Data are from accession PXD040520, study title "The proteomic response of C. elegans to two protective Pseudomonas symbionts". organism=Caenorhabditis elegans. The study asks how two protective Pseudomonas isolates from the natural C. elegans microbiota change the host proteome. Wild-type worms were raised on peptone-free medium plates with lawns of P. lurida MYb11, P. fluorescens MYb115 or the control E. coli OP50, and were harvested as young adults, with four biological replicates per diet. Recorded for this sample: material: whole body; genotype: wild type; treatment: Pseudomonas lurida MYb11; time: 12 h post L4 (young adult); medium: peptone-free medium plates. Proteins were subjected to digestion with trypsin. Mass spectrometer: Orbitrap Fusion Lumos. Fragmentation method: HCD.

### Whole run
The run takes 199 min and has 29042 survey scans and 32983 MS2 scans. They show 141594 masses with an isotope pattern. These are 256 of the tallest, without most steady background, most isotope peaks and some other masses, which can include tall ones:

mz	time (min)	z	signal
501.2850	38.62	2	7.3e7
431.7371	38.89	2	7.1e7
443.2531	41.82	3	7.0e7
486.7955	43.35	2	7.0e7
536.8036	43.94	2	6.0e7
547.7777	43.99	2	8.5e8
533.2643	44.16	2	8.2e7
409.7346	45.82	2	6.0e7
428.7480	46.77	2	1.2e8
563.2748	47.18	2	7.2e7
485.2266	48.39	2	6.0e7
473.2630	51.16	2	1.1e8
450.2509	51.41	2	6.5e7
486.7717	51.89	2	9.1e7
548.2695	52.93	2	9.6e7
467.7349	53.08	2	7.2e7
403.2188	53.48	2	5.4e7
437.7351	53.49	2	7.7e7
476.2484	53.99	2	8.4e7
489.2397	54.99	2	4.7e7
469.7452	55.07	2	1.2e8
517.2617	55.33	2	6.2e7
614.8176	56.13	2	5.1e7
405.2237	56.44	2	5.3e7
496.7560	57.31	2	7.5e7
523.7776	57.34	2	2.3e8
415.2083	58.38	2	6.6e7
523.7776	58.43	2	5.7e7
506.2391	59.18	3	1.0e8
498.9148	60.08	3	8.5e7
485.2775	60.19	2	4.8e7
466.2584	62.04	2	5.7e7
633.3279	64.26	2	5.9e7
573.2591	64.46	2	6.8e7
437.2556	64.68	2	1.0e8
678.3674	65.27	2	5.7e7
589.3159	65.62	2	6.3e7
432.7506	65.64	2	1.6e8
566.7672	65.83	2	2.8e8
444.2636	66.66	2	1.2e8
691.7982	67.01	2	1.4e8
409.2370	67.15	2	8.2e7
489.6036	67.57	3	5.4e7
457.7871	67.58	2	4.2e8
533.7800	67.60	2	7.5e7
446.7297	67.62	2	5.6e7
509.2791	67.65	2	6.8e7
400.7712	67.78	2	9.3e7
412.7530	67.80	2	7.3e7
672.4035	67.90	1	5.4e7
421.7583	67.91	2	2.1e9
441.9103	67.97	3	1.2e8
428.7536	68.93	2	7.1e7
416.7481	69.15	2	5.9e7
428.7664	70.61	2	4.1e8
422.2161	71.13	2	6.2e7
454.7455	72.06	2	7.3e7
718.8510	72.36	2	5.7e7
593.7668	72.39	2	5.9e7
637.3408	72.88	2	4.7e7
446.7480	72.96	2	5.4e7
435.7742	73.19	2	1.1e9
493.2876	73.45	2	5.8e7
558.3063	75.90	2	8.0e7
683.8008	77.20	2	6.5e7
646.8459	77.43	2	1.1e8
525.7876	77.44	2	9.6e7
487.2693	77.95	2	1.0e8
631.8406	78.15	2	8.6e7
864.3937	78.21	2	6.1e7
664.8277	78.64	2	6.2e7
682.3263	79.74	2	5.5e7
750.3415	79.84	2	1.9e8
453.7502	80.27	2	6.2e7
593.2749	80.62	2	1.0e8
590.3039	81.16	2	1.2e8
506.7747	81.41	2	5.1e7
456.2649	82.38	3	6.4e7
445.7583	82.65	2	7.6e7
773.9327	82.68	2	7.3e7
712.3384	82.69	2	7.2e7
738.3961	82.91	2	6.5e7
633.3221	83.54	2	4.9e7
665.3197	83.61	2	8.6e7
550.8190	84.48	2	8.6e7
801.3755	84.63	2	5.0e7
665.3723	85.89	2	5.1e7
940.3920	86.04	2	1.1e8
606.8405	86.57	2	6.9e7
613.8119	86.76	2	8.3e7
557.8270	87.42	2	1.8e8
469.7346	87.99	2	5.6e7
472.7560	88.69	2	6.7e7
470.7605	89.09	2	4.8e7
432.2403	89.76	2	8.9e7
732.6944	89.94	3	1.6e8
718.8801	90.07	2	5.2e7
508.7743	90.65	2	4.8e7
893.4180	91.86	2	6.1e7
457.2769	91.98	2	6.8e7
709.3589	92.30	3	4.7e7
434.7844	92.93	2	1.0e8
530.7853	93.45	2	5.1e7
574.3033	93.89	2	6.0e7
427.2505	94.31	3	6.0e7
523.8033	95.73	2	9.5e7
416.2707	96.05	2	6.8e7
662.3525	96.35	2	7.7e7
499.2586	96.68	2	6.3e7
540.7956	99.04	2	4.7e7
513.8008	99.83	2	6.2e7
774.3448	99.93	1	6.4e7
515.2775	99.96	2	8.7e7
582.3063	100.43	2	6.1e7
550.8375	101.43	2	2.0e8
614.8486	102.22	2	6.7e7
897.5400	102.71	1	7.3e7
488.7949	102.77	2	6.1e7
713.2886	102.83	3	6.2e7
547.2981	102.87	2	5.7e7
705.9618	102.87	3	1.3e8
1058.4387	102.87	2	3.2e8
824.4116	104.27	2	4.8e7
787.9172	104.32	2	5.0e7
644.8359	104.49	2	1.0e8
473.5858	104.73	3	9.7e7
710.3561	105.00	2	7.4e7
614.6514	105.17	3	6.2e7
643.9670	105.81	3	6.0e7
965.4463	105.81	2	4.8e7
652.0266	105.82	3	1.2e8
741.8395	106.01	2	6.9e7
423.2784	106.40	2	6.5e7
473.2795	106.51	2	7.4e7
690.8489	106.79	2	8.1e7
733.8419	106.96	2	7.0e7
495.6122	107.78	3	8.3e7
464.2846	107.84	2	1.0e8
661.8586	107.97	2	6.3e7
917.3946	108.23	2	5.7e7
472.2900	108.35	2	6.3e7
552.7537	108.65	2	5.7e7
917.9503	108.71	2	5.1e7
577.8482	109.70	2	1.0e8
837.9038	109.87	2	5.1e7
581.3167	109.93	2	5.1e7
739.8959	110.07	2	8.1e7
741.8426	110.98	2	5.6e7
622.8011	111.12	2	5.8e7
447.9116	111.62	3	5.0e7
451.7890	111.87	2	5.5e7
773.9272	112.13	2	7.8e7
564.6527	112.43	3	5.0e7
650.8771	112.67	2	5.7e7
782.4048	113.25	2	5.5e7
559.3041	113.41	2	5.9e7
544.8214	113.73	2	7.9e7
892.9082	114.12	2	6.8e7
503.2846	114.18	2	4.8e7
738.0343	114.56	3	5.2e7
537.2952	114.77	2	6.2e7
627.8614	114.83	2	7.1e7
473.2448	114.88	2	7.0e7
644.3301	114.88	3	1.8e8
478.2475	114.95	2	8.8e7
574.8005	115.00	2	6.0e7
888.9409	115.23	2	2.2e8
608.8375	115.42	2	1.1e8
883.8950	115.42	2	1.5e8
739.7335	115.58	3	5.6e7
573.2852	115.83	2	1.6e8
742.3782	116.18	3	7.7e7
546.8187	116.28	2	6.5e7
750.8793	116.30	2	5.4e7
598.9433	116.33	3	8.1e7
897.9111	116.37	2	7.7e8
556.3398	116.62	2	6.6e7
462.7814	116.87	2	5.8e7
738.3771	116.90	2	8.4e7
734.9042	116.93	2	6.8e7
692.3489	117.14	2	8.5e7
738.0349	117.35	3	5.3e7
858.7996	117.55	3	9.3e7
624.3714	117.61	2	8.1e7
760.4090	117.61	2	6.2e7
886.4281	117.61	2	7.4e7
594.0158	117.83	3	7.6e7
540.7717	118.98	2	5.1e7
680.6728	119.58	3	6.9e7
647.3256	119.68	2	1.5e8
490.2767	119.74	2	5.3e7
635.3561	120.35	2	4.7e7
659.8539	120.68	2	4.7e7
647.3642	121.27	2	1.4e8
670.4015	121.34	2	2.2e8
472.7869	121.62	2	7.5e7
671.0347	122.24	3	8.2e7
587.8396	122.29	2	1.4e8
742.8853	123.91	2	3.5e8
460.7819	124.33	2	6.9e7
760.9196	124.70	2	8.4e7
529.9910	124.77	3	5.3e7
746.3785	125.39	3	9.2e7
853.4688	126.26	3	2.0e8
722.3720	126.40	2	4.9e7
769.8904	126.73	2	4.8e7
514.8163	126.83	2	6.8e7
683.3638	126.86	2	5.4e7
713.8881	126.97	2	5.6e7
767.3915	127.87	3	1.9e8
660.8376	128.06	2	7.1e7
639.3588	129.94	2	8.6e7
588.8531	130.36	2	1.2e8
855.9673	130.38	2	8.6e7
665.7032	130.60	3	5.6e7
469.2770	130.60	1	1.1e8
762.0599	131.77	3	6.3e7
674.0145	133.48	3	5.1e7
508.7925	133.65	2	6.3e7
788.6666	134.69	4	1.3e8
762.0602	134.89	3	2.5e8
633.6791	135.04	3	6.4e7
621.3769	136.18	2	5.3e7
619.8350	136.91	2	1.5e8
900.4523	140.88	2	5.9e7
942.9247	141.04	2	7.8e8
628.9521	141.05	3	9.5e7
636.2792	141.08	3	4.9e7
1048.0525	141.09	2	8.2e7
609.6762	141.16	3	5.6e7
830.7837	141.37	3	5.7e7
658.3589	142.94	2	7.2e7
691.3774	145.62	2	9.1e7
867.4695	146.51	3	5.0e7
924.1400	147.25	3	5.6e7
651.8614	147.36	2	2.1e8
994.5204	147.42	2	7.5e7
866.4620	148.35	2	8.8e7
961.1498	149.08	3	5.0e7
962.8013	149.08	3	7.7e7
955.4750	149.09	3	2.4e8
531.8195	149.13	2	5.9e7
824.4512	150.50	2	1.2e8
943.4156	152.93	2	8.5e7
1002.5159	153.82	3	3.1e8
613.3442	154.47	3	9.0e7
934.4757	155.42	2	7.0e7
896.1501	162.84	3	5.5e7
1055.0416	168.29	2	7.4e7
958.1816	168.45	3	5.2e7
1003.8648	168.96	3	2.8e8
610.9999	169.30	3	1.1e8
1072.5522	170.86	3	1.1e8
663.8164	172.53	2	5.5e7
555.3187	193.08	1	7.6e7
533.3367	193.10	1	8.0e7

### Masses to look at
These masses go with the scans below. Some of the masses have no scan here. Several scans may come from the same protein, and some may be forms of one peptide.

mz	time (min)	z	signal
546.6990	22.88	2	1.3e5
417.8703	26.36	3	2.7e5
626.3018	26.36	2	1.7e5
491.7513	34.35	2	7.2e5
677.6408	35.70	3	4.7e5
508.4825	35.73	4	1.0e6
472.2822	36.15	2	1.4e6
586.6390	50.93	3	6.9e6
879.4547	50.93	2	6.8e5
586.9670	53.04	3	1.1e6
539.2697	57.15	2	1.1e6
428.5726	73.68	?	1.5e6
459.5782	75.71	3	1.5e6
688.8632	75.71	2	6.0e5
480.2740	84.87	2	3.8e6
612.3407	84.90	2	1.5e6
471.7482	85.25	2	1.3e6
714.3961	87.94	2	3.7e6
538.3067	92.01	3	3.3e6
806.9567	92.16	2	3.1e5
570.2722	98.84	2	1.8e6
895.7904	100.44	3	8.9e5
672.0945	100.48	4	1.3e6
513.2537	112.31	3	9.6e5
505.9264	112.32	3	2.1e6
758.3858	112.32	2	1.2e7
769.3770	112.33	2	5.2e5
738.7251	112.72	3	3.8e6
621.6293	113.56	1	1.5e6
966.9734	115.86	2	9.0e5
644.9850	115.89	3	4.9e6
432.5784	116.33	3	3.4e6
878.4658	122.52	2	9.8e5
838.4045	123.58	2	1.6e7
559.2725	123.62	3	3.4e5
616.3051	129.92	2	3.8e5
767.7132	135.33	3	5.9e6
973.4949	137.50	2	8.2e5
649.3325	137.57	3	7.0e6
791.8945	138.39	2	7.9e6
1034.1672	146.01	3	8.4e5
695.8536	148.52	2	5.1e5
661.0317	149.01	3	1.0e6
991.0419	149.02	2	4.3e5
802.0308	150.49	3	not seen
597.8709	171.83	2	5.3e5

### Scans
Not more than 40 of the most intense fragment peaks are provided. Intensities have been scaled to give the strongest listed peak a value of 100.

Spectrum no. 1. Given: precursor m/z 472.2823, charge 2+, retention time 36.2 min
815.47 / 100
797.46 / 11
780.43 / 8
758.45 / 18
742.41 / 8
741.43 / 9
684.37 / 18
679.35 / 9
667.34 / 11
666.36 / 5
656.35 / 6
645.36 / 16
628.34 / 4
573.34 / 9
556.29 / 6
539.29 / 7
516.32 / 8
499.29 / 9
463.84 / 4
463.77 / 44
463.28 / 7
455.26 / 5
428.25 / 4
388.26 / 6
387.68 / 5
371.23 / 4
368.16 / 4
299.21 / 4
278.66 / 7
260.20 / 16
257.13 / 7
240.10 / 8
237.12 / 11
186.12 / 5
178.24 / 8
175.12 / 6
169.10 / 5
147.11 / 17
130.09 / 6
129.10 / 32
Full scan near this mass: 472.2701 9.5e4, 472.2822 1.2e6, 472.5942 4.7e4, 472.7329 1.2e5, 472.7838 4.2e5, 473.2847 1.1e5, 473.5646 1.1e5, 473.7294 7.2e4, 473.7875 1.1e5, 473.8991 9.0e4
Possible peptides: {"KGLEQQLK": 0.99}
Peaks accounted for:
147.11 → y1
260.20 → y2
388.26 → y3
516.32 → y4
645.36 → y5
758.45 → y6
815.47 → y7
186.12 → b2
299.21 → b3
428.25 → b4
278.66 → b5(2+)
684.37 → b6
797.46 → b7
129.10 → y1-18
130.09 → y1-17
371.23 → y3-17
499.29 → y4-17
169.10 → b2-17
539.29 → b5-17
666.36 → b6-18
667.34 → b6-17
780.43 → b7-17
463.28 → parent-18(2+)
463.77 → parent-17(2+)
257.13 → int. QQ

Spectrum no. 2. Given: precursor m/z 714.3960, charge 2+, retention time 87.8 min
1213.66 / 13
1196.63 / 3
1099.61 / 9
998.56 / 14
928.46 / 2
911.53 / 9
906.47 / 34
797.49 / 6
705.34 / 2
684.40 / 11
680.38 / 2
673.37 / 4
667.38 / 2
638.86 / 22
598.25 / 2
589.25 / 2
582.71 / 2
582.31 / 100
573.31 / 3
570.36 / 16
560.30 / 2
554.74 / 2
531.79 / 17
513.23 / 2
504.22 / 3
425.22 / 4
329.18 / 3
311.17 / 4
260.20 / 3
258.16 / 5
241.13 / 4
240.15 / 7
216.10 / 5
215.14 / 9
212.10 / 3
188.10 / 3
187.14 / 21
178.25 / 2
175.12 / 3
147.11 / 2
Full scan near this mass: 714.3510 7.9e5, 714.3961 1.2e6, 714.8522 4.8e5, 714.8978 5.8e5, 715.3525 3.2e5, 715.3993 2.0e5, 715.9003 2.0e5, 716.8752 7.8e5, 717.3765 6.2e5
Possible peptides: {"TLNTSNINPNVIK": 0.99}
Peaks accounted for:
147.11 → y1
260.20 → y2
570.36 → y5
684.40 → y6
797.49 → y7
911.53 → y8
998.56 → y9
1099.61 → y10
1213.66 → y11
215.14 → b2
329.18 → b3
667.38 → y6-17
1196.63 → y11-17
311.17 → b3-18
187.14 → a2
425.22 → int. NPNV

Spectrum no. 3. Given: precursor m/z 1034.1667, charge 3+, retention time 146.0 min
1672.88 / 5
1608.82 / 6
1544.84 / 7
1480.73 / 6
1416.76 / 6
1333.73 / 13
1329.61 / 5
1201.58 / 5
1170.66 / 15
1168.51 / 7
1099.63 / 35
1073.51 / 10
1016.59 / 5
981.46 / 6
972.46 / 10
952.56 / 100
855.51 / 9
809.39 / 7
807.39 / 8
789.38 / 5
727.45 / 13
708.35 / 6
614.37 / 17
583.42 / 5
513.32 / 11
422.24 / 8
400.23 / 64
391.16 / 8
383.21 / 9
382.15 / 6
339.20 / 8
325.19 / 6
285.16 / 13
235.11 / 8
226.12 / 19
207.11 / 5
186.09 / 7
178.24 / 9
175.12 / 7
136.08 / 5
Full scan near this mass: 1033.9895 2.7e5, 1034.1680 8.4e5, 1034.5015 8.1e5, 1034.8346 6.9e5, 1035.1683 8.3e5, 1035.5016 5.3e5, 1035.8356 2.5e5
Possible peptides: {"AYSSIDGISC[+57.0215]NPVQGAM[+15.9949]YAFPQITIPQR": 0.99}
Peaks accounted for:
175.12 → y1
400.23 → y3
513.32 → y4
614.37 → y5
727.45 → y6
855.51 → y7
952.56 → y8
1099.63 → y9
1170.66 → y10
1333.73 → y11
1608.82 → y14
235.11 → b2
807.39 → b8
1168.51 → b11
383.21 → y3-17
1416.76 → y12-64
1544.84 → y14-64
1672.88 → y15-64
391.16 → b4-18
789.38 → b8-18
207.11 → a2
186.09 → int. QG
226.12 → int. PQ
285.16 → int. VQG
325.19 → int. PVQ
339.20 → int. PQI
382.15 → int. AM[+15.9949]Y
136.08 → Y immonium

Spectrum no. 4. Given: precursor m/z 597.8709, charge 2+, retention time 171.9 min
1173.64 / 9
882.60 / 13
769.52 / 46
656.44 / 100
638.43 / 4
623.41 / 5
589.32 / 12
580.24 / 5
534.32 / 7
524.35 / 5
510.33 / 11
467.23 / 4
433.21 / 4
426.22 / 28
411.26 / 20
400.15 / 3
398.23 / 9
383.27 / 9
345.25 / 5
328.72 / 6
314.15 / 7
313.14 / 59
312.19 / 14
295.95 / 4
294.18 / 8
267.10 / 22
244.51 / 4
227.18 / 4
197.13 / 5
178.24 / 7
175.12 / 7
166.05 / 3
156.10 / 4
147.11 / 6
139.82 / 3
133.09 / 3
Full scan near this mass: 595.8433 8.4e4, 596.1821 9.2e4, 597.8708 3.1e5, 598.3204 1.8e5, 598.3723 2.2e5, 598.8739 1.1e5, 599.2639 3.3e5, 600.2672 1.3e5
Possible peptides: unidentified

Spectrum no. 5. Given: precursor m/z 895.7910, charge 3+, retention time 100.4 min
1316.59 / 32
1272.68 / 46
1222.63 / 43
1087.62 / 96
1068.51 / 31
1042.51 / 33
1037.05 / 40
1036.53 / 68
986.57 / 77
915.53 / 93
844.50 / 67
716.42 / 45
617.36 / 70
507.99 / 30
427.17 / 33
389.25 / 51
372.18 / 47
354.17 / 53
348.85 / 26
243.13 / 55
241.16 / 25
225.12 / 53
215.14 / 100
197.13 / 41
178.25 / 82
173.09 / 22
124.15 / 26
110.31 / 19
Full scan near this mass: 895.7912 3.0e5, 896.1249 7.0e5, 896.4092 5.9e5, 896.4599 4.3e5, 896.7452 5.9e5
Possible peptides: {"ELEELGEKLDEQGGATAAQVEVNKK": 0.90}
Peaks accounted for:
389.25 → y3
617.36 → y5
716.42 → y6
844.50 → y7
915.53 → y8
986.57 → y9
1087.62 → y10
1272.68 → y13
1036.53 → y20(2+)
243.13 → b2
372.18 → b3
225.12 → b2-18
354.17 → b3-18
215.14 → a2
173.09 → int. AT

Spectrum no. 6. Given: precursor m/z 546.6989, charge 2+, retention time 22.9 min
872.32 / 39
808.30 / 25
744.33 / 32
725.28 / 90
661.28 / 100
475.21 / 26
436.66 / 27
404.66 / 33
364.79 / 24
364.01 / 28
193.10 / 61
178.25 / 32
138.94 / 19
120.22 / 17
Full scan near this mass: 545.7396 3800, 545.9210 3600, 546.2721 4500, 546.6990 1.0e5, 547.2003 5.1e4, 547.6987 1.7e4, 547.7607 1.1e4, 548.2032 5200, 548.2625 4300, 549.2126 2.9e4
Possible peptides: {"GYM[+15.9949]GEC[+57.0215]GM[+15.9949]R": 0.90}
Peaks accounted for:
725.28 → y6
872.32 → y7
436.66 → y7(2+)
661.28 → y6-64
193.10 → a2

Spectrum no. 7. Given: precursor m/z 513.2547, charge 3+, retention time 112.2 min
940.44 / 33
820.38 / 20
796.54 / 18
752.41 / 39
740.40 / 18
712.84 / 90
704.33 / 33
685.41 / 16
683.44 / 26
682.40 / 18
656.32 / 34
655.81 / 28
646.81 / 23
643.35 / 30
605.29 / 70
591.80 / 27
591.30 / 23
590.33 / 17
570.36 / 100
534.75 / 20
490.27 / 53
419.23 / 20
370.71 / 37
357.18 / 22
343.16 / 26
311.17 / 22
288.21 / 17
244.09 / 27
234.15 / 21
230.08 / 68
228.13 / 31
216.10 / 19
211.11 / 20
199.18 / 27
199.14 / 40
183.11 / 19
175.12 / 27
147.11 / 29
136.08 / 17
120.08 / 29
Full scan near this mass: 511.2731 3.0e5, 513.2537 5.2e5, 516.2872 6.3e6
Possible peptides: {"INELQEALDAANSK plus a sodium ion in place of a proton (+21.982 Da), site not determined": 0.90}
Peaks accounted for:
147.11 → y1
234.15 → y2
419.23 → y4
490.27 → y5
605.29 → y6
940.44 → y9
534.75 → y10(2+)
591.30 → y11(2+)
655.81 → y12(2+)
712.84 → y13(2+)
228.13 → b2
357.18 → b3
820.38 → b7
646.81 → y12-18(2+)
704.33 → y13-17(2+)
211.11 → b2-17
216.10 → int. NE-28
244.09 → int. NE
591.80 → y11(2+)+i
656.32 → y12(2+)+i

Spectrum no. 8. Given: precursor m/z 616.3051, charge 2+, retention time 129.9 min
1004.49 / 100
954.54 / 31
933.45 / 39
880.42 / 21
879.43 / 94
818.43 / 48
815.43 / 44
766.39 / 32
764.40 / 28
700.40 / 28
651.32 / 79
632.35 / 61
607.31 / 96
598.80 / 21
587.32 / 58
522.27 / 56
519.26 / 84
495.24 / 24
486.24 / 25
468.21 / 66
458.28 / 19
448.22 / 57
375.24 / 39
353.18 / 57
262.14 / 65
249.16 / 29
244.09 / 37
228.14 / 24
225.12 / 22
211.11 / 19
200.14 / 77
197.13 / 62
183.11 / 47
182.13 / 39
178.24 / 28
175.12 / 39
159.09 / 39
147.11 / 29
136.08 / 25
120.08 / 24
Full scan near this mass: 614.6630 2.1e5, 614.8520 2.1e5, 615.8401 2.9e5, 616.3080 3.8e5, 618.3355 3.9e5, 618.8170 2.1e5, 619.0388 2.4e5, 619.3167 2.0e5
Possible peptides: {"QVADWLAWDK": 0.90}
Peaks accounted for:
147.11 → y1
262.14 → y2
448.22 → y3
519.26 → y4
632.35 → y5
818.43 → y6
933.45 → y7
1004.49 → y8
228.14 → b2
211.11 → b2-17
766.39 → b7-18
200.14 → a2
607.31 → parent-18(2+)
486.24 → int. ADWL
159.09 → W immonium

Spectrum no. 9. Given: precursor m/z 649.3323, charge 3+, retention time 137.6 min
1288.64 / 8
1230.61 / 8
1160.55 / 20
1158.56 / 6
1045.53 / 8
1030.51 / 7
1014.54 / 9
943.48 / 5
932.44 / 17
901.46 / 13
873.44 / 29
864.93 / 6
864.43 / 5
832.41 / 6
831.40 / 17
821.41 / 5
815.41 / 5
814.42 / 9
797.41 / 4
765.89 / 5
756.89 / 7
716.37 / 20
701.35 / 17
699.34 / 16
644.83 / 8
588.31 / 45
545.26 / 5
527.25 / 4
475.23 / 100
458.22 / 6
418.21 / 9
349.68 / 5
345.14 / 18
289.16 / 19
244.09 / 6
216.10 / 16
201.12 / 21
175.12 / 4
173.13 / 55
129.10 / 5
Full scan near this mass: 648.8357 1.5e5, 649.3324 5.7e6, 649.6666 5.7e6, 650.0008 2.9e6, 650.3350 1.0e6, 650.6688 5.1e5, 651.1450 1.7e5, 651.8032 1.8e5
Possible peptides: {"SLSQEIKDLTDQLGEGGR": 0.99}
Peaks accounted for:
175.12 → y1
289.16 → y3
418.21 → y4
475.23 → y5
588.31 → y6
716.37 → y7
831.40 → y8
932.44 → y9
1045.53 → y10
1160.55 → y11
1288.64 → y12
644.83 → y12(2+)
765.89 → y14(2+)
873.44 → y16(2+)
201.12 → b2
545.26 → b5
901.46 → b8
1014.54 → b9
1230.61 → b11
699.34 → y7-17
349.68 → y7-18(2+)
458.22 → y9-17(2+)
756.89 → y14-18(2+)
821.41 → y15-17(2+)
864.43 → y16-18(2+)
864.93 → y16-17(2+)
527.25 → b5-18
173.13 → a2
216.10 → int. SQ
244.09 → int. DQ
345.14 → int. SQE

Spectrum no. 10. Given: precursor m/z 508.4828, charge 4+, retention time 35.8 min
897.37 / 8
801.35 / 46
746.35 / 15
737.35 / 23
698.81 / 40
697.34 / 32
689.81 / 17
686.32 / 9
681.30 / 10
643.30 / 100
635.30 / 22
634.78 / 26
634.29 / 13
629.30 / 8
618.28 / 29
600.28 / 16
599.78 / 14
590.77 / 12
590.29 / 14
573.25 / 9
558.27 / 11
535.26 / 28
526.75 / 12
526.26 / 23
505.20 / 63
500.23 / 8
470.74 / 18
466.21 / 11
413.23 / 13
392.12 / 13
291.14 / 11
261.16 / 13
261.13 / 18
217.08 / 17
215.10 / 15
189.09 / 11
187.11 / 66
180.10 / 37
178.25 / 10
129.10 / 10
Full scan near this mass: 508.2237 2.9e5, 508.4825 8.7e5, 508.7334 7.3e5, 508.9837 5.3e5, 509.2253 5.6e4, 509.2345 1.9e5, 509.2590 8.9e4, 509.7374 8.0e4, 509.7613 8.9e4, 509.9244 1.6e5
Possible peptides: {"LM[+15.9949]EDLQSEEDKGNHQNK": 0.99}
Peaks accounted for:
261.16 → y2
697.34 → y6
413.23 → y7(2+)
470.74 → y8(2+)
535.26 → y9(2+)
599.78 → y10(2+)
643.30 → y11(2+)
261.13 → b2
505.20 → b4
618.28 → b5
746.35 → b6
129.10 → y1-18
526.26 → y9-18(2+)
526.75 → y9-17(2+)
590.77 → y10-18(2+)
634.29 → y11-18(2+)
634.78 → y11-17(2+)
698.81 → y12-17(2+)
600.28 → b5-18
590.29 → a5
189.09 → int. SE-28
217.08 → int. SE
392.12 → int. M[+15.9949]ED

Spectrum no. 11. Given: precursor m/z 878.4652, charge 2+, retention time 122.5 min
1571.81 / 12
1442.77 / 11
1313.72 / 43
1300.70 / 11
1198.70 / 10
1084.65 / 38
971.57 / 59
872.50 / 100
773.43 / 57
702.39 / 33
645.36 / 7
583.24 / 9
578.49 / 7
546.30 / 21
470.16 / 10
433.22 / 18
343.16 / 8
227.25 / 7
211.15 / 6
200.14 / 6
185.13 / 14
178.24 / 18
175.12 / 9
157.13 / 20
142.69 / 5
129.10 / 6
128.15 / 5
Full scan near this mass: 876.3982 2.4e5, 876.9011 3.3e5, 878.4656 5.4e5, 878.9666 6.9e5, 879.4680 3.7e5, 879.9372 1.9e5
Possible peptides: {"AKNAQEELAEVVEGLR": 0.60}
Peaks accounted for:
175.12 → y1
872.50 → y8
1442.77 → y13
200.14 → b2

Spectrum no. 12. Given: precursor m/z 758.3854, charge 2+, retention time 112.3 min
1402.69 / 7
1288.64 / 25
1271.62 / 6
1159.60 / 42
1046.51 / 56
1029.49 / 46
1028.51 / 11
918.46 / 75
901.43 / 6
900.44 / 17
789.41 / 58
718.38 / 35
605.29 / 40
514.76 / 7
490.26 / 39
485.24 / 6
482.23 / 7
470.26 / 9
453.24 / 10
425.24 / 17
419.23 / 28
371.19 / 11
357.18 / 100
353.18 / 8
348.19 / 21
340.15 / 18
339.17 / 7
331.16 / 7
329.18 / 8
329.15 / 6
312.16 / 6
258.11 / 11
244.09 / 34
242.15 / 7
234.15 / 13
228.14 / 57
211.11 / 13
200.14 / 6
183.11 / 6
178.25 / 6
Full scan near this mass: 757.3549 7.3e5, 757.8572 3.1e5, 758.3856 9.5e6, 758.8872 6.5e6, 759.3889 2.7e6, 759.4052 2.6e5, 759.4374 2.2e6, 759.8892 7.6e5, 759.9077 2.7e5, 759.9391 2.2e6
Compared with scan 7, the neutral mass is about 21.99 Da lighter. Recurring here: that scan's b2, b3, y2, y4, y5 and y6. Shifted by that mass: scan 7's y9 to 918.46.
Possible peptides: {"INELQEALDAANSK": 0.99}
Peaks accounted for:
234.15 → y2
348.19 → y3
419.23 → y4
490.26 → y5
605.29 → y6
718.38 → y7
789.41 → y8
918.46 → y9
1046.51 → y10
1159.60 → y11
1288.64 → y12
1402.69 → y13
228.14 → b2
357.18 → b3
470.26 → b4
331.16 → y3-17
900.44 → y9-18
901.43 → y9-17
1028.51 → y10-18
1029.49 → y10-17
514.76 → y10-18(2+)
1271.62 → y12-17
211.11 → b2-17
339.17 → b3-18
340.15 → b3-17
453.24 → b4-17
200.14 → a2
329.18 → a3
242.15 → int. LQ
244.09 → int. NE
258.11 → int. QE
329.15 → int. QEA
353.18 → int. ELQ-18
371.19 → int. ELQ
485.24 → int. NELQ

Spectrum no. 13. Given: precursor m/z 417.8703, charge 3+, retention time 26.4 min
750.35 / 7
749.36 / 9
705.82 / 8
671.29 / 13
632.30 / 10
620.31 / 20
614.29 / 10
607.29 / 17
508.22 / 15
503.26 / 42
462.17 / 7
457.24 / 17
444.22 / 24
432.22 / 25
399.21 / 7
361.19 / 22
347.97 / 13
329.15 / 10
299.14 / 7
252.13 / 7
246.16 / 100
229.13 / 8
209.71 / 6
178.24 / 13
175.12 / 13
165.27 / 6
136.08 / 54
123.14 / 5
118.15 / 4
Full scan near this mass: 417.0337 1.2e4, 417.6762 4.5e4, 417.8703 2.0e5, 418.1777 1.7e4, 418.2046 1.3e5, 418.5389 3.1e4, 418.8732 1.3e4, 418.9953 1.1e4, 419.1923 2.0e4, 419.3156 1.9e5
Possible peptides: {"KQAEYEAADAR": 0.99}
Peaks accounted for:
175.12 → y1
246.16 → y2
361.19 → y3
432.22 → y4
503.26 → y5
252.13 → y5(2+)
632.30 → y6
457.24 → b4
620.31 → b5
749.36 → b6
229.13 → y2-17
614.29 → y6-18
329.15 → int. QAE
136.08 → Y immonium

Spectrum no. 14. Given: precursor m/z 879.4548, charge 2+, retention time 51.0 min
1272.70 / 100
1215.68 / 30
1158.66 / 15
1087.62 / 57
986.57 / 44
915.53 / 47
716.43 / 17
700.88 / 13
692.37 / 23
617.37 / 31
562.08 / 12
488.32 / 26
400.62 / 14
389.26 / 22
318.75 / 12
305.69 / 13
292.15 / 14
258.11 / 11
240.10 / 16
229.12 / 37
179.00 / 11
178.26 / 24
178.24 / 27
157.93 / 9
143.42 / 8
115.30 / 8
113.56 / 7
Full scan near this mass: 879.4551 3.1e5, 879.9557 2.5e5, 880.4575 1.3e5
Against scan 5, the neutral mass is about 927.46 Da lighter. The peaks in common include that scan's y3, y5, y6, y8, y9, y10 and y13.
Possible peptides: {"LDEQGGATAAQVEVNKK": 0.99}
Peaks accounted for:
389.26 → y3
488.32 → y4
617.37 → y5
716.43 → y6
915.53 → y8
986.57 → y9
1087.62 → y10
1158.66 → y11
1215.68 → y12
1272.70 → y13
700.88 → y14(2+)
229.12 → b2
692.37 → y14-17(2+)
240.10 → int. EQ-18
258.11 → int. EQ

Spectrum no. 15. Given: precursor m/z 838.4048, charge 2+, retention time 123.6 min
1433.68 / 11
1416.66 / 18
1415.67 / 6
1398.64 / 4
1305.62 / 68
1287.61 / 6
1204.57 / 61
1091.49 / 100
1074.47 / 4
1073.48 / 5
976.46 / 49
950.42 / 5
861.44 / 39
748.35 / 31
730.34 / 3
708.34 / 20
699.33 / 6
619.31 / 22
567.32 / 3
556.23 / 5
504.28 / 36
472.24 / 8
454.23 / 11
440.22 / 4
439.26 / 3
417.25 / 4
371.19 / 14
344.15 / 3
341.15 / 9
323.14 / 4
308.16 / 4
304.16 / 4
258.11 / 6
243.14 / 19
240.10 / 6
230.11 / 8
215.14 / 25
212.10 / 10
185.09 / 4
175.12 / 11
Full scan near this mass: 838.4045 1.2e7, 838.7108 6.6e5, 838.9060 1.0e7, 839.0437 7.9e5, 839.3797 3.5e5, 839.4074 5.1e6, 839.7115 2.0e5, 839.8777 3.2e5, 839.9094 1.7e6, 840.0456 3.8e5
Possible peptides: {"LEQTLDDLEDSLER": 0.99}
Peaks accounted for:
175.12 → y1
304.16 → y2
417.25 → y3
504.28 → y4
619.31 → y5
748.35 → y6
861.44 → y7
976.46 → y8
1091.49 → y9
1204.57 → y10
1305.62 → y11
1433.68 → y12
243.14 → b2
371.19 → b3
472.24 → b4
730.34 → y6-18
1073.48 → y9-18
1074.47 → y9-17
1287.61 → y11-18
1415.67 → y12-18
1416.66 → y12-17
708.34 → y12-18(2+)
454.23 → b4-18
567.32 → b5-18
215.14 → a2
212.10 → int. QT-18
230.11 → int. QT
240.10 → int. EQ-18
258.11 → int. EQ
344.15 → int. LDD

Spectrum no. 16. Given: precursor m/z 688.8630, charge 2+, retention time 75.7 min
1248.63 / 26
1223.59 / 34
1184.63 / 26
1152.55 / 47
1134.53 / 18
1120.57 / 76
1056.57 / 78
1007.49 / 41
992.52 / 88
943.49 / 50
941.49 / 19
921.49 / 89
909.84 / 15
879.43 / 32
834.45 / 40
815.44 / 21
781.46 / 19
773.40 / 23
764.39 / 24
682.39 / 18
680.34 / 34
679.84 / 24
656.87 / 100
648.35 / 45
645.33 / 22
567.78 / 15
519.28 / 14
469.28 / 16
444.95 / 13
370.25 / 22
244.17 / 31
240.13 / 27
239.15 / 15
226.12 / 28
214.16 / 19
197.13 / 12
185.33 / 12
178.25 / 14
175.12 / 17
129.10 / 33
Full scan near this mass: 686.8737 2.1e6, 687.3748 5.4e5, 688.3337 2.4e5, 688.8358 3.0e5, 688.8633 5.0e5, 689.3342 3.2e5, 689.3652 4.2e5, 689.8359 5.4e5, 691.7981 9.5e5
Possible peptides: {"KQIQDLEM[+15.9949]SLR": 0.99}
Peaks accounted for:
175.12 → y1
764.39 → y6
879.43 → y7
1007.49 → y8
1120.57 → y9
1248.63 → y10
370.25 → b3
943.49 → y8-64
1056.57 → y9-64
1184.63 → y10-64
239.15 → b2-18
240.13 → b2-17
656.87 → parent-64(2+)
680.34 → parent-17(2+)
Probably co-isolated: GPAC[+57.0215]ASSVTVLC[+57.0215]R [z=2] - b3 226.12, y5 648.35, y7 834.45, y8 921.49, y9 992.52, y10 1152.55, y11 1223.59

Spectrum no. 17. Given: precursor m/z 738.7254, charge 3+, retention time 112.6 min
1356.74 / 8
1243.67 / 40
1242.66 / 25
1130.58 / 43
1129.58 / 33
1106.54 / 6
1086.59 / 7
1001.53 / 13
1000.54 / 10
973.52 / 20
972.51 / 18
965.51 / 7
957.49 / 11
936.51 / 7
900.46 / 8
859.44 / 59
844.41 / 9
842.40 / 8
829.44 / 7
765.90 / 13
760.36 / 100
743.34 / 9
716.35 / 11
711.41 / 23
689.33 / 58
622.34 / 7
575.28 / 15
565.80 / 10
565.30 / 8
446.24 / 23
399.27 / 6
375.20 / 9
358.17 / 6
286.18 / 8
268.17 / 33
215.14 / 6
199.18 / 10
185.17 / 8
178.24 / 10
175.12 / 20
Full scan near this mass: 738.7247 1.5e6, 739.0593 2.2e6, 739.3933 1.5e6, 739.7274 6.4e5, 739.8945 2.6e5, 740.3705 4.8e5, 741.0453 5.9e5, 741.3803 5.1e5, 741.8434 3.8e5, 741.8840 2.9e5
Possible peptides: {"ATLLQSEKEELLVANEAAER": 0.99}
Peaks accounted for:
175.12 → y1
375.20 → y3
446.24 → y4
575.28 → y5
689.33 → y6
760.36 → y7
859.44 → y8
972.51 → y9
286.18 → b3
399.27 → b4
1000.54 → b9
1129.58 → b10
565.30 → b10(2+)
1242.66 → b11
358.17 → y3-17
743.34 → y7-17
842.40 → y8-17
268.17 → b3-18
215.14 → int. TL
565.80 → b10(2+)+i
973.52 → y9+i
1130.58 → b10+i

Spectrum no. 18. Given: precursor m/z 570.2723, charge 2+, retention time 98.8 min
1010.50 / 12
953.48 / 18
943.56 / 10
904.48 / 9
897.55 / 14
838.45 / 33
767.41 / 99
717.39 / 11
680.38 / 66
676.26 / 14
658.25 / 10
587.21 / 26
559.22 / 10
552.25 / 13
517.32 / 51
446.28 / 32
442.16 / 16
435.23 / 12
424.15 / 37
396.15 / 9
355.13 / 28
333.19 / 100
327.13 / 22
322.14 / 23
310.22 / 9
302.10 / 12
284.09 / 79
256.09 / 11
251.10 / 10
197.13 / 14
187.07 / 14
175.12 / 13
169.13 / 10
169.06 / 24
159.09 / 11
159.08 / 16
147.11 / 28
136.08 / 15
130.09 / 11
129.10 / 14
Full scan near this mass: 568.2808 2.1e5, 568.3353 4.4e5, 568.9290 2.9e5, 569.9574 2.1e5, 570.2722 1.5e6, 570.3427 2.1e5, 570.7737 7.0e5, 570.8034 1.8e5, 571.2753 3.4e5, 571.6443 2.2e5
Possible peptides: {"EGDASYALWK": 0.99}
Peaks accounted for:
147.11 → y1
333.19 → y2
446.28 → y3
517.32 → y4
680.38 → y5
767.41 → y6
838.45 → y7
953.48 → y8
1010.50 → y9
187.07 → b2
302.10 → b3
129.10 → y1-18
130.09 → y1-17
169.06 → b2-18
284.09 → b3-18
355.13 → b4-18
442.16 → b5-18
676.26 → b7-18
159.08 → a2
251.10 → int. SY
322.14 → int. ASY
435.23 → int. SYAL
136.08 → Y immonium
159.09 → W immonium

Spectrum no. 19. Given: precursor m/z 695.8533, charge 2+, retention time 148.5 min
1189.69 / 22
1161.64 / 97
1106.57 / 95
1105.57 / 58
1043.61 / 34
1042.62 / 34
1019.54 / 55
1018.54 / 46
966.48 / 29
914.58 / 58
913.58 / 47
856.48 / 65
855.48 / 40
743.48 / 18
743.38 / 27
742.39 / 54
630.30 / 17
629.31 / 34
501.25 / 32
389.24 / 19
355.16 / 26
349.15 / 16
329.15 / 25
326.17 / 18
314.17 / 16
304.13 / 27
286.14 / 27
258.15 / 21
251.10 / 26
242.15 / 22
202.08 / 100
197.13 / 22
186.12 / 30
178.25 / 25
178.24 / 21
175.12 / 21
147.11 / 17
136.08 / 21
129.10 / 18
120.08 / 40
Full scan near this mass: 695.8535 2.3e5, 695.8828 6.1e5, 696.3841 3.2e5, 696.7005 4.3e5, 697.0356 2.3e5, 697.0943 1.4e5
Possible peptides: {"DGLSYLLQYYR": 0.99}
Peaks accounted for:
175.12 → y1
501.25 → y3
629.31 → y4
742.39 → y5
855.48 → y6
1018.54 → y7
1105.57 → y8
286.14 → b3
355.16 → b4-18
258.15 → a3
136.08 → Y immonium
1019.54 → y7+i

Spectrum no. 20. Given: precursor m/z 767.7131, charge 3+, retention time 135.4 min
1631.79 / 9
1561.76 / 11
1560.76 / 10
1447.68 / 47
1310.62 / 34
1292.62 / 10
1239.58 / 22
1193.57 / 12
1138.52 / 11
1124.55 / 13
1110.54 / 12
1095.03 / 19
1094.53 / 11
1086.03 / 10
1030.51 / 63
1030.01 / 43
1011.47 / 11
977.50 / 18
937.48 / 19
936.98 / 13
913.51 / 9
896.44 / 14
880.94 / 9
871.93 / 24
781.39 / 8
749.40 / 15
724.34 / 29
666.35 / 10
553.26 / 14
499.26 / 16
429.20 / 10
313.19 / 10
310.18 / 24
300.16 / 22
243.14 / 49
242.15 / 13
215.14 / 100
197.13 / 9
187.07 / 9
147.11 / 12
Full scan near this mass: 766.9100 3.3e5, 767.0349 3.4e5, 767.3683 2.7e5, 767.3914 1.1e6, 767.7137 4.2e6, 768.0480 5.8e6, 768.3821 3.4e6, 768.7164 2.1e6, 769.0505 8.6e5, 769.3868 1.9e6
Possible peptides: {"LEGEIQAIHADLDETLNEYK": 0.99}
Peaks accounted for:
147.11 → y1
310.18 → y2
553.26 → y4
666.35 → y5
896.44 → y7
1011.47 → y8
1124.55 → y9
1239.58 → y10
1310.62 → y11
1447.68 → y12
724.34 → y12(2+)
1560.76 → y13
1631.79 → y14
936.98 → y16(2+)
1030.01 → y18(2+)
1094.53 → y19(2+)
243.14 → b2
300.16 → b3
429.20 → b4
871.93 → y15-17(2+)
1086.03 → y19-17(2+)
215.14 → a2
187.07 → int. EG
242.15 → int. IQ
313.19 → int. IQA
937.48 → y16(2+)+i
1030.51 → y18(2+)+i
1095.03 → y19(2+)+i
1561.76 → y13+i

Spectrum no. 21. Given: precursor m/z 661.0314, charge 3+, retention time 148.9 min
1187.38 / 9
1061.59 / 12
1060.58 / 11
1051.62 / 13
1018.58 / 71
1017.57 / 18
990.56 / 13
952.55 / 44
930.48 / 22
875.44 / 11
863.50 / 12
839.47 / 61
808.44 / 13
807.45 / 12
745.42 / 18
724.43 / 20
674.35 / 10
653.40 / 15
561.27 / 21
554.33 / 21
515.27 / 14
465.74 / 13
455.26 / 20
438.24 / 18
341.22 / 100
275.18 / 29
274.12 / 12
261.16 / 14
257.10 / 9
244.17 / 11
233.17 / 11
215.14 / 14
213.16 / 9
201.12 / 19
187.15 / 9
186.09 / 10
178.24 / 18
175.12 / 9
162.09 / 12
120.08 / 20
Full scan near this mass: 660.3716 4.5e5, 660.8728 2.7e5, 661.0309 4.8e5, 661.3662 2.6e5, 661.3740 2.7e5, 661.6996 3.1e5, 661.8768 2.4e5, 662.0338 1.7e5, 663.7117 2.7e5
Possible peptides: {"LC[+57.0215]STVLGQAVIDAVVNPPK": 0.99}
Peaks accounted for:
244.17 → y2
341.22 → y3
455.26 → y4
554.33 → y5
653.40 → y6
724.43 → y7
839.47 → y8
952.55 → y9
1051.62 → y10
274.12 → b2
561.27 → b5
674.35 → b6
930.48 → b9
438.24 → y4-17
186.09 → int. GQ
201.12 → int. TV
213.16 → int. VL

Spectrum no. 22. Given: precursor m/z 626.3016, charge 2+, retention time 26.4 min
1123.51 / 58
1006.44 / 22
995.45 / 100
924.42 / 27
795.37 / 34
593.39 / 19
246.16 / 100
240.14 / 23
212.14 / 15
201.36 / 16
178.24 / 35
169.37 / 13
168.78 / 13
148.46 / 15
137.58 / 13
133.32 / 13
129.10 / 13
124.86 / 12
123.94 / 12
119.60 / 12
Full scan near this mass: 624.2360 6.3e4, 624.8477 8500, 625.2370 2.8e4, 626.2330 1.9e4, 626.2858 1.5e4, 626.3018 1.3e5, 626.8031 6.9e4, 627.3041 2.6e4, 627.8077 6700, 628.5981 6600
Possible peptides: {"KQAEYEAADAR": 0.90}
Peaks accounted for:
246.16 → y2
795.37 → y7
924.42 → y8
995.45 → y9
1123.51 → y10
1006.44 → b9
240.14 → b2-17

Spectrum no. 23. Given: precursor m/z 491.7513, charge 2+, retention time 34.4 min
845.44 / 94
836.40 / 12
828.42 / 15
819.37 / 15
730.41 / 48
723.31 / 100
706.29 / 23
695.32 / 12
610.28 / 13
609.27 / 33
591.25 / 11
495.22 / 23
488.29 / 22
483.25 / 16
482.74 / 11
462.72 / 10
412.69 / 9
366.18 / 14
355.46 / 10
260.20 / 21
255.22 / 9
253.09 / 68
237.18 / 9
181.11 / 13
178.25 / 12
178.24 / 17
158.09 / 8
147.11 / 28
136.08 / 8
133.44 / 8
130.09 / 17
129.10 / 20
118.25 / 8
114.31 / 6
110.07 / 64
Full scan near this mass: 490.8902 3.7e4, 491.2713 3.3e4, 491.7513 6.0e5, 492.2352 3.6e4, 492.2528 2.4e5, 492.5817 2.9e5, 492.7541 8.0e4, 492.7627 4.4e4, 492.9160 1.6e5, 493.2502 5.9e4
Possible peptides: {"HDLENNLK": 0.99}
Peaks accounted for:
147.11 → y1
260.20 → y2
488.29 → y4
730.41 → y6
845.44 → y7
253.09 → b2
366.18 → b3
495.22 → b4
609.27 → b5
723.31 → b6
836.40 → b7
129.10 → y1-18
130.09 → y1-17
828.42 → y7-17
591.25 → b5-18
706.29 → b6-17
819.37 → b7-17
695.32 → a6
482.74 → parent-18(2+)
483.25 → parent-17(2+)
110.07 → H immonium

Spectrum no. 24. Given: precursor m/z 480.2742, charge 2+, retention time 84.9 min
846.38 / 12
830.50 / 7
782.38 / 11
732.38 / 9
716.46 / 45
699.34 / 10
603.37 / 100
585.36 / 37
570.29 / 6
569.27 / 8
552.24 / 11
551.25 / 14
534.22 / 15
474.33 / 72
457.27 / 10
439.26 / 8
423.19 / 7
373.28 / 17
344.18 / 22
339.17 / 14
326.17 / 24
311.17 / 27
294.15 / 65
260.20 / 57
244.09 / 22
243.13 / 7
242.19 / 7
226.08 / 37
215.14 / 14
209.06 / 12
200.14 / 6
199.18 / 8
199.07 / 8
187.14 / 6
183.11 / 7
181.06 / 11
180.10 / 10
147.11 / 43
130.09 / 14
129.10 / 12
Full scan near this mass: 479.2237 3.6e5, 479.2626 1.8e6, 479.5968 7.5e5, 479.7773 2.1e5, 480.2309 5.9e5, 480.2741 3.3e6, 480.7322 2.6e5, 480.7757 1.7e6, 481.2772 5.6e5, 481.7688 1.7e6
Possible peptides: {"ENIETIIK": 0.98}
Peaks accounted for:
147.11 → y1
260.20 → y2
373.28 → y3
474.33 → y4
603.37 → y5
716.46 → y6
830.50 → y7
244.09 → b2
129.10 → y1-18
130.09 → y1-17
242.19 → y2-18
585.36 → y5-18
226.08 → b2-18
339.17 → b3-18
187.14 → int. TI-28
215.14 → int. TI
243.13 → int. IE
326.17 → int. IET-18
344.18 → int. IET
457.27 → int. IETI

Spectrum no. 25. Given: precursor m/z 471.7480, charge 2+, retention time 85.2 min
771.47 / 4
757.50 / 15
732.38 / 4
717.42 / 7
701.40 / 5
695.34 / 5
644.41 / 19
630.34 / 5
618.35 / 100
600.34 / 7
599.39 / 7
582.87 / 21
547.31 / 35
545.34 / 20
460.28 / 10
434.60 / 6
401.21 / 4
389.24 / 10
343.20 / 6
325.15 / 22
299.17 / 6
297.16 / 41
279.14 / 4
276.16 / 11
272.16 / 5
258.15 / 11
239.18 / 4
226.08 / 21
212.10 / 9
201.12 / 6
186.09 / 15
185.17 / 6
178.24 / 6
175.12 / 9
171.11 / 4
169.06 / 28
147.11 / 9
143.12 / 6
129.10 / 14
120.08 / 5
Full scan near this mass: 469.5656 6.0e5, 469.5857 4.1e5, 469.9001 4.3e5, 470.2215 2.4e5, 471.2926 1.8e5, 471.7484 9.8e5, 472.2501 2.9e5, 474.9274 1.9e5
Possible peptides: {"AN[-17.0265]GVASALEK": 0.60}
Peaks accounted for:
147.11 → y1
276.16 → y2
389.24 → y3
460.28 → y4
547.31 → y5
618.35 → y6
717.42 → y7
169.06 → b2
226.08 → b3
325.15 → b4
129.10 → y1-18
258.15 → y2-18
600.34 → y6-18
297.16 → a4
143.12 → int. VA-28
171.11 → int. VA
272.16 → int. SAL
343.20 → int. ASAL

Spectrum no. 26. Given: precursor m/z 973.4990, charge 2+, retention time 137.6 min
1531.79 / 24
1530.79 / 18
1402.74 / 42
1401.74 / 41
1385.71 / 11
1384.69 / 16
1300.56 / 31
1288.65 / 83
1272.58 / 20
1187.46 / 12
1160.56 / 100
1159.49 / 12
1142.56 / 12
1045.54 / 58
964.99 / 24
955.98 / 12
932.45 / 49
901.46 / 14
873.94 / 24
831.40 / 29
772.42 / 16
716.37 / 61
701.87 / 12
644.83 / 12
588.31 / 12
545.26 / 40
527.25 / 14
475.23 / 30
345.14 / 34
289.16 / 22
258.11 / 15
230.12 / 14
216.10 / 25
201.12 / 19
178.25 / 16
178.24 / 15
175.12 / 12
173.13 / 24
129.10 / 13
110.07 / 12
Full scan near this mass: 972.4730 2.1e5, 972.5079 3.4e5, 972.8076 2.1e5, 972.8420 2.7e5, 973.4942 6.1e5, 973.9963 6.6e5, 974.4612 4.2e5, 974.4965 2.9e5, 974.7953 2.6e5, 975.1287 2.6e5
Same neutral mass as scan 9, at another charge and at about the same time. The peaks in common include that scan's y6, y7, y8, y9, y10, y11, y12 and y12(2+).
Possible peptides: {"SLSQEIKDLTDQLGEGGR": 0.99}
Peaks accounted for:
175.12 → y1
289.16 → y3
475.23 → y5
588.31 → y6
716.37 → y7
831.40 → y8
932.45 → y9
1045.54 → y10
1160.56 → y11
1288.65 → y12
644.83 → y12(2+)
1401.74 → y13
1530.79 → y14
201.12 → b2
545.26 → b5
901.46 → b8
1142.56 → y11-18
527.25 → b5-18
173.13 → a2
964.99 → parent-17(2+)
216.10 → int. SQ
230.12 → int. QE-28
258.11 → int. QE
345.14 → int. SQE
1402.74 → y13+i
1531.79 → y14+i

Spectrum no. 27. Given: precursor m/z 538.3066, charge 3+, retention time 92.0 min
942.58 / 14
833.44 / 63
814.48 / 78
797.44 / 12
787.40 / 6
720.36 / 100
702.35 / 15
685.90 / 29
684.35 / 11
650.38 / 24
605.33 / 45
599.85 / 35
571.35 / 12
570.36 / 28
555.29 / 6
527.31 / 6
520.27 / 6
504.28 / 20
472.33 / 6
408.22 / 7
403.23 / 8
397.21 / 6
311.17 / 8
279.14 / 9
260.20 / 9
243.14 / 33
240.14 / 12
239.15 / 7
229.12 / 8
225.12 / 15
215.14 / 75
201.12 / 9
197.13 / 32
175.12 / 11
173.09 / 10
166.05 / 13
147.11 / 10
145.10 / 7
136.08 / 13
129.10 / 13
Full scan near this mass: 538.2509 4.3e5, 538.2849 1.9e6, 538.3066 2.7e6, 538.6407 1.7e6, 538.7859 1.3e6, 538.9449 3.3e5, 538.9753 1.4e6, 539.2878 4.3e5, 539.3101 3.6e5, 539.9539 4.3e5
Possible peptides: {"ELATGAQKPFPNVIK": 0.99}
Peaks accounted for:
147.11 → y1
260.20 → y2
570.36 → y5
814.48 → y7
942.58 → y8
599.85 → y11(2+)
650.38 → y12(2+)
685.90 → y13(2+)
243.14 → b2
129.10 → y1-18
527.31 → y9-17(2+)
225.12 → b2-18
397.21 → b4-18
215.14 → a2
145.10 → int. AT-28
173.09 → int. AT
311.17 → int. PNV
555.29 → int. PFPNV

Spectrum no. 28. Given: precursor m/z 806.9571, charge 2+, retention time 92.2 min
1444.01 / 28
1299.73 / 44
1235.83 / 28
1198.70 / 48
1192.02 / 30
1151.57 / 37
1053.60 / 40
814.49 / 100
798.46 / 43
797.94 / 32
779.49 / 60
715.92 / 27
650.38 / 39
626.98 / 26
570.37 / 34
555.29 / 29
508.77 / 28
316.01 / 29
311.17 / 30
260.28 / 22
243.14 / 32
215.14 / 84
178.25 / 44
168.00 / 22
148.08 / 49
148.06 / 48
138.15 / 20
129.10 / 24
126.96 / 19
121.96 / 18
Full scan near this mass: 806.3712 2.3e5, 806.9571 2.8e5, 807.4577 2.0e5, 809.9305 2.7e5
The same neutral mass as scan 27, in a different charge state and at about the same time. Recurring here: that scan's b2, y5, y7 and y12(2+).
Possible peptides: {"ELATGAQKPFPNVIK": 0.90}
Peaks accounted for:
570.37 → y5
814.49 → y7
1198.70 → y11
650.38 → y12(2+)
243.14 → b2
129.10 → y1-18
1053.60 → y9-17
215.14 → a2
798.46 → parent-17(2+)
311.17 → int. PNV
555.29 → int. PFPNV

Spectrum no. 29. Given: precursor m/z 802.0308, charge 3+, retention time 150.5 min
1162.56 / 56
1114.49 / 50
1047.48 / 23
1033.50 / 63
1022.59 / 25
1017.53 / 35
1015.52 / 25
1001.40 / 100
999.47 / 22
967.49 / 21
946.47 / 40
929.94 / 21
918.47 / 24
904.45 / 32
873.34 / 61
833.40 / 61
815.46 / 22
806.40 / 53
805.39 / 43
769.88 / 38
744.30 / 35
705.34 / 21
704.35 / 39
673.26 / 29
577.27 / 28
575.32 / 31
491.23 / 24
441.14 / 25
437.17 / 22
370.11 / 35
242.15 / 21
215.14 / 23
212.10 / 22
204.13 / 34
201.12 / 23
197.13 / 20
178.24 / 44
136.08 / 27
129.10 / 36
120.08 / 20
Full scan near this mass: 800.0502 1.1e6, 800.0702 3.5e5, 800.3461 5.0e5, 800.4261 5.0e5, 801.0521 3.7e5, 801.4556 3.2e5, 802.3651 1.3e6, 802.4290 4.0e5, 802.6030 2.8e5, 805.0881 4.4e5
Possible peptides: {"N[+0.9840]YQHEAEQLQESLEEEIEGK": 0.90}
Peaks accounted for:
204.13 → y2
704.35 → y6
833.40 → y7
946.47 → y8
1033.50 → y9
1162.56 → y10
999.47 → y17(2+)
673.26 → b5
744.30 → b6
873.34 → b7
437.17 → b7(2+)
1001.40 → b8
1114.49 → b9
129.10 → y1-18
201.12 → int. SL
242.15 → int. QL
136.08 → Y immonium

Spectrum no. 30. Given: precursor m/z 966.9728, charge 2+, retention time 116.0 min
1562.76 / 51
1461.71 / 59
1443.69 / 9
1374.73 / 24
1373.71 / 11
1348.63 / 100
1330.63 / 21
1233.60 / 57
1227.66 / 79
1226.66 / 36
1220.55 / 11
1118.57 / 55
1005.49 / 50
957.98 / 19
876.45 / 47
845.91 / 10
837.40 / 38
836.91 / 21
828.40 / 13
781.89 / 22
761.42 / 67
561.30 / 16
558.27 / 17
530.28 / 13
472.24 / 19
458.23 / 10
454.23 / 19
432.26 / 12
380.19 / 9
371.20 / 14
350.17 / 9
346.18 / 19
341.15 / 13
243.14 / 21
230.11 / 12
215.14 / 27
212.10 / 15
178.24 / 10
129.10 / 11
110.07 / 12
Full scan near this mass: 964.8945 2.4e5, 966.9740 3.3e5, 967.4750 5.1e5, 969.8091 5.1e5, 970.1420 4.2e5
Compared with scan 15, this peptide measures about 257.14 Da heavier. The peaks in common include scan 15's b2, b3 and b4. Moved by the same mass: that scan's y1 to 432.26 (y3 here), y2 to 561.30 (y4 here), y4 to 761.42 (y6 here), y5 to 876.45 (y7 here), y6 to 1005.49 (y8 here).
Possible peptides: {"LEQTLDDLEDSLEREK": 0.99}
Peaks accounted for:
432.26 → y3
561.30 → y4
761.42 → y6
876.45 → y7
1005.49 → y8
1118.57 → y9
1233.60 → y10
1348.63 → y11
1461.71 → y12
1562.76 → y13
781.89 → y13(2+)
845.91 → y14(2+)
243.14 → b2
371.20 → b3
472.24 → b4
129.10 → y1-18
1330.63 → y11-18
1443.69 → y12-18
836.91 → y14-18(2+)
837.40 → y14-17(2+)
454.23 → b4-18
215.14 → a2
957.98 → parent-18(2+)
212.10 → int. QT-18
230.11 → int. QT

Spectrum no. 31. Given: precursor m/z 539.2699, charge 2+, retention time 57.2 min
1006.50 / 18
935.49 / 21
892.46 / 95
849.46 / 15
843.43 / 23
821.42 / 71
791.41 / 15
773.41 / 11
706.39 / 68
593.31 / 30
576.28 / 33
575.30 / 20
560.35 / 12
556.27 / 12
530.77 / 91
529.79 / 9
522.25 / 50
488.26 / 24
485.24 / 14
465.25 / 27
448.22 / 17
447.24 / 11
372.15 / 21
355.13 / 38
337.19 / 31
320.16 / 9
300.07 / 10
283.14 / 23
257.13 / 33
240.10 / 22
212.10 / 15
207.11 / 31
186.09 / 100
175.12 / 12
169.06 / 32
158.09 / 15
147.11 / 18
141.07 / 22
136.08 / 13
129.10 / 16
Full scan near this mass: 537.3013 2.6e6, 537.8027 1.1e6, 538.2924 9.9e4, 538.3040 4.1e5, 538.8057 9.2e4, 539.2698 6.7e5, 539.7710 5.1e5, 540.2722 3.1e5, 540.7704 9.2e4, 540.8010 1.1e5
Possible peptides: {"ANADIQQW[+3.9949]K": 0.90}
Peaks accounted for:
147.11 → y1
337.19 → y2
465.25 → y3
593.31 → y4
706.39 → y5
821.42 → y6
892.46 → y7
1006.50 → y8
186.09 → b2
257.13 → b3
372.15 → b4
485.24 → b5
129.10 → y1-18
320.16 → y2-17
448.22 → y3-17
575.30 → y4-18
576.28 → y4-17
169.06 → b2-17
240.10 → b3-17
355.13 → b4-17
158.09 → a2

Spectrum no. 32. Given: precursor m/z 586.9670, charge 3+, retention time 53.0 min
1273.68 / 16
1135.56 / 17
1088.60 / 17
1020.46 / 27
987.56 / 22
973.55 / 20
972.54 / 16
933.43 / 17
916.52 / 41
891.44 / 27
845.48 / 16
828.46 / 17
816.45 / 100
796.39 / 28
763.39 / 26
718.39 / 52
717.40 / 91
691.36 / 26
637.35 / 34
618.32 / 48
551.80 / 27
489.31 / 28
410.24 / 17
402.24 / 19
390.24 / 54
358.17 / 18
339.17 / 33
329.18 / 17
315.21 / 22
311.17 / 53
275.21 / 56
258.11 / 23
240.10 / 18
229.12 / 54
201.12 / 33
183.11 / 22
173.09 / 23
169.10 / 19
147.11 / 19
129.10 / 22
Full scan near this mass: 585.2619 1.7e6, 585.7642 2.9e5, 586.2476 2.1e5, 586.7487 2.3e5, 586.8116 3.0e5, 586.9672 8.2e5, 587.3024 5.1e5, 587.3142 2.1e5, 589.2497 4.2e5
Relative to scan 14, the neutral mass is about 0.98 Da heavier. Shared peaks include that scan's b2. Moved by the same mass: that scan's y3 to 390.24, y4 to 489.31, y8 to 916.52, y9 to 987.56, y10 to 1088.60.
Possible peptides: {"LDEQGGATAAQVEVN[+0.9840]KK": 0.99}
Peaks accounted for:
147.11 → y1
275.21 → y2
390.24 → y3
489.31 → y4
845.48 → y7
916.52 → y8
987.56 → y9
1088.60 → y10
1273.68 → y13
637.35 → y13(2+)
229.12 → b2
358.17 → b3
129.10 → y1-18
828.46 → y7-17
201.12 → a2

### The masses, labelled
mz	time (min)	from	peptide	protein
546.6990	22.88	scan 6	GYM[+15.9949]GEC[+57.0215]GM[+15.9949]R	C32F10.8
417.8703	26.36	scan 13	KQAEYEAADAR	unc-54
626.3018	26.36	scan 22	KQAEYEAADAR	unc-54
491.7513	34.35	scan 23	HDLENNLK	unc-54
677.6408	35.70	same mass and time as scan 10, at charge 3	LM[+15.9949]EDLQSEEDKGNHQNK	unc-54
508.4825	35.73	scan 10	LM[+15.9949]EDLQSEEDKGNHQNK	unc-54
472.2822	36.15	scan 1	KGLEQQLK	unc-54
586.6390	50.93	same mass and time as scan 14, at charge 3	LDEQGGATAAQVEVNKK	unc-54
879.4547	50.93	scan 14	LDEQGGATAAQVEVNKK	unc-54
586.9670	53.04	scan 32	LDEQGGATAAQVEVN[+0.9840]KK	unc-54
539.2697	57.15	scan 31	ANADIQQW[+3.9949]K	unc-54
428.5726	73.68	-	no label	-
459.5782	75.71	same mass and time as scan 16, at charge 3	KQIQDLEM[+15.9949]SLR	unc-54
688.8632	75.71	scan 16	KQIQDLEM[+15.9949]SLR	unc-54
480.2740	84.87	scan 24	ENIETIIK	C32F10.8
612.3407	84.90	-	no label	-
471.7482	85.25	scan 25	AN[-17.0265]GVASALEK (uncertain)	unc-54, if the peptide is right
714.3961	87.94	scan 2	TLNTSNINPNVIK	C32F10.8
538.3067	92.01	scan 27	ELATGAQKPFPNVIK	C32F10.8
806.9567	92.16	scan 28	ELATGAQKPFPNVIK	C32F10.8
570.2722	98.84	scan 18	EGDASYALWK	C32F10.8
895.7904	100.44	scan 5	ELEELGEKLDEQGGATAAQVEVNKK	unc-54
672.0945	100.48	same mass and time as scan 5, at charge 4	ELEELGEKLDEQGGATAAQVEVNKK	unc-54
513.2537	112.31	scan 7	INELQEALDAANSK + a sodium ion in place of a proton (+21.982 Da) (site open)	unc-54
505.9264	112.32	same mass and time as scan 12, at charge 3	INELQEALDAANSK	unc-54
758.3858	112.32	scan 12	INELQEALDAANSK	unc-54
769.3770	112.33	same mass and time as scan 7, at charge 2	INELQEALDAANSK with a sodium ion in place of a proton (+21.982 Da); the site is not settled	unc-54
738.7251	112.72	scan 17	ATLLQSEKEELLVANEAAER	unc-54
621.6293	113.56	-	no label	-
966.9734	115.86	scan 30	LEQTLDDLEDSLEREK	unc-54
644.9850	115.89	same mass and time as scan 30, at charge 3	LEQTLDDLEDSLEREK	unc-54
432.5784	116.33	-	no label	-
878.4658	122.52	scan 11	AKNAQEELAEVVEGLR (uncertain)	unc-54, if the peptide is right
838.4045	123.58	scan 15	LEQTLDDLEDSLER	unc-54
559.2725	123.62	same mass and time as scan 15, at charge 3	LEQTLDDLEDSLER	unc-54
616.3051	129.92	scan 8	QVADWLAWDK	pgm-2
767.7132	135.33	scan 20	LEGEIQAIHADLDETLNEYK	unc-54
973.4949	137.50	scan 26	SLSQEIKDLTDQLGEGGR	unc-54
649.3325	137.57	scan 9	SLSQEIKDLTDQLGEGGR	unc-54
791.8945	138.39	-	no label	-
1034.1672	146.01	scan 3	AYSSIDGISC[+57.0215]NPVQGAM[+15.9949]YAFPQITIPQR	C32F10.8
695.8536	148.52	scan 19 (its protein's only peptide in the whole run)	DGLSYLLQYYR	ekl-6 (rests on one peptide)
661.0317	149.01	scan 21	LC[+57.0215]STVLGQAVIDAVVNPPK	C32F10.8
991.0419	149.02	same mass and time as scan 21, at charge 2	LC[+57.0215]STVLGQAVIDAVVNPPK	C32F10.8
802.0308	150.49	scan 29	N[+0.9840]YQHEAEQLQESLEEEIEGK	unc-54
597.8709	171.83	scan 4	no label	-

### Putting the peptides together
- Scans 1, 5, 7, 9, 10, 12, 13, 14, 15, 16, 17, 20, 22, 23, 26, 29, 30, 31 and 32: 15 peptides of Myosin-4 (unc-54, P02566). These scans cover residues 961-971, 1015-1031, 1036-1051, 1083-1090, 1151-1175, 1344-1363, 1373-1381, 1406-1419, 1513-1530, 1687-1706, 1709-1719, 1739-1758 and 1793-1800 of its 1963 residues. Scans 11 and 25 may belong here too.
- Scans 2, 3, 6, 18, 21, 24, 27 and 28: 7 peptides of alanine transaminase (C32F10.8, O01685). These scans cover residues 28-40, 59-73, 262-269, 323-331, 356-384 and 404-431 of its 504 residues.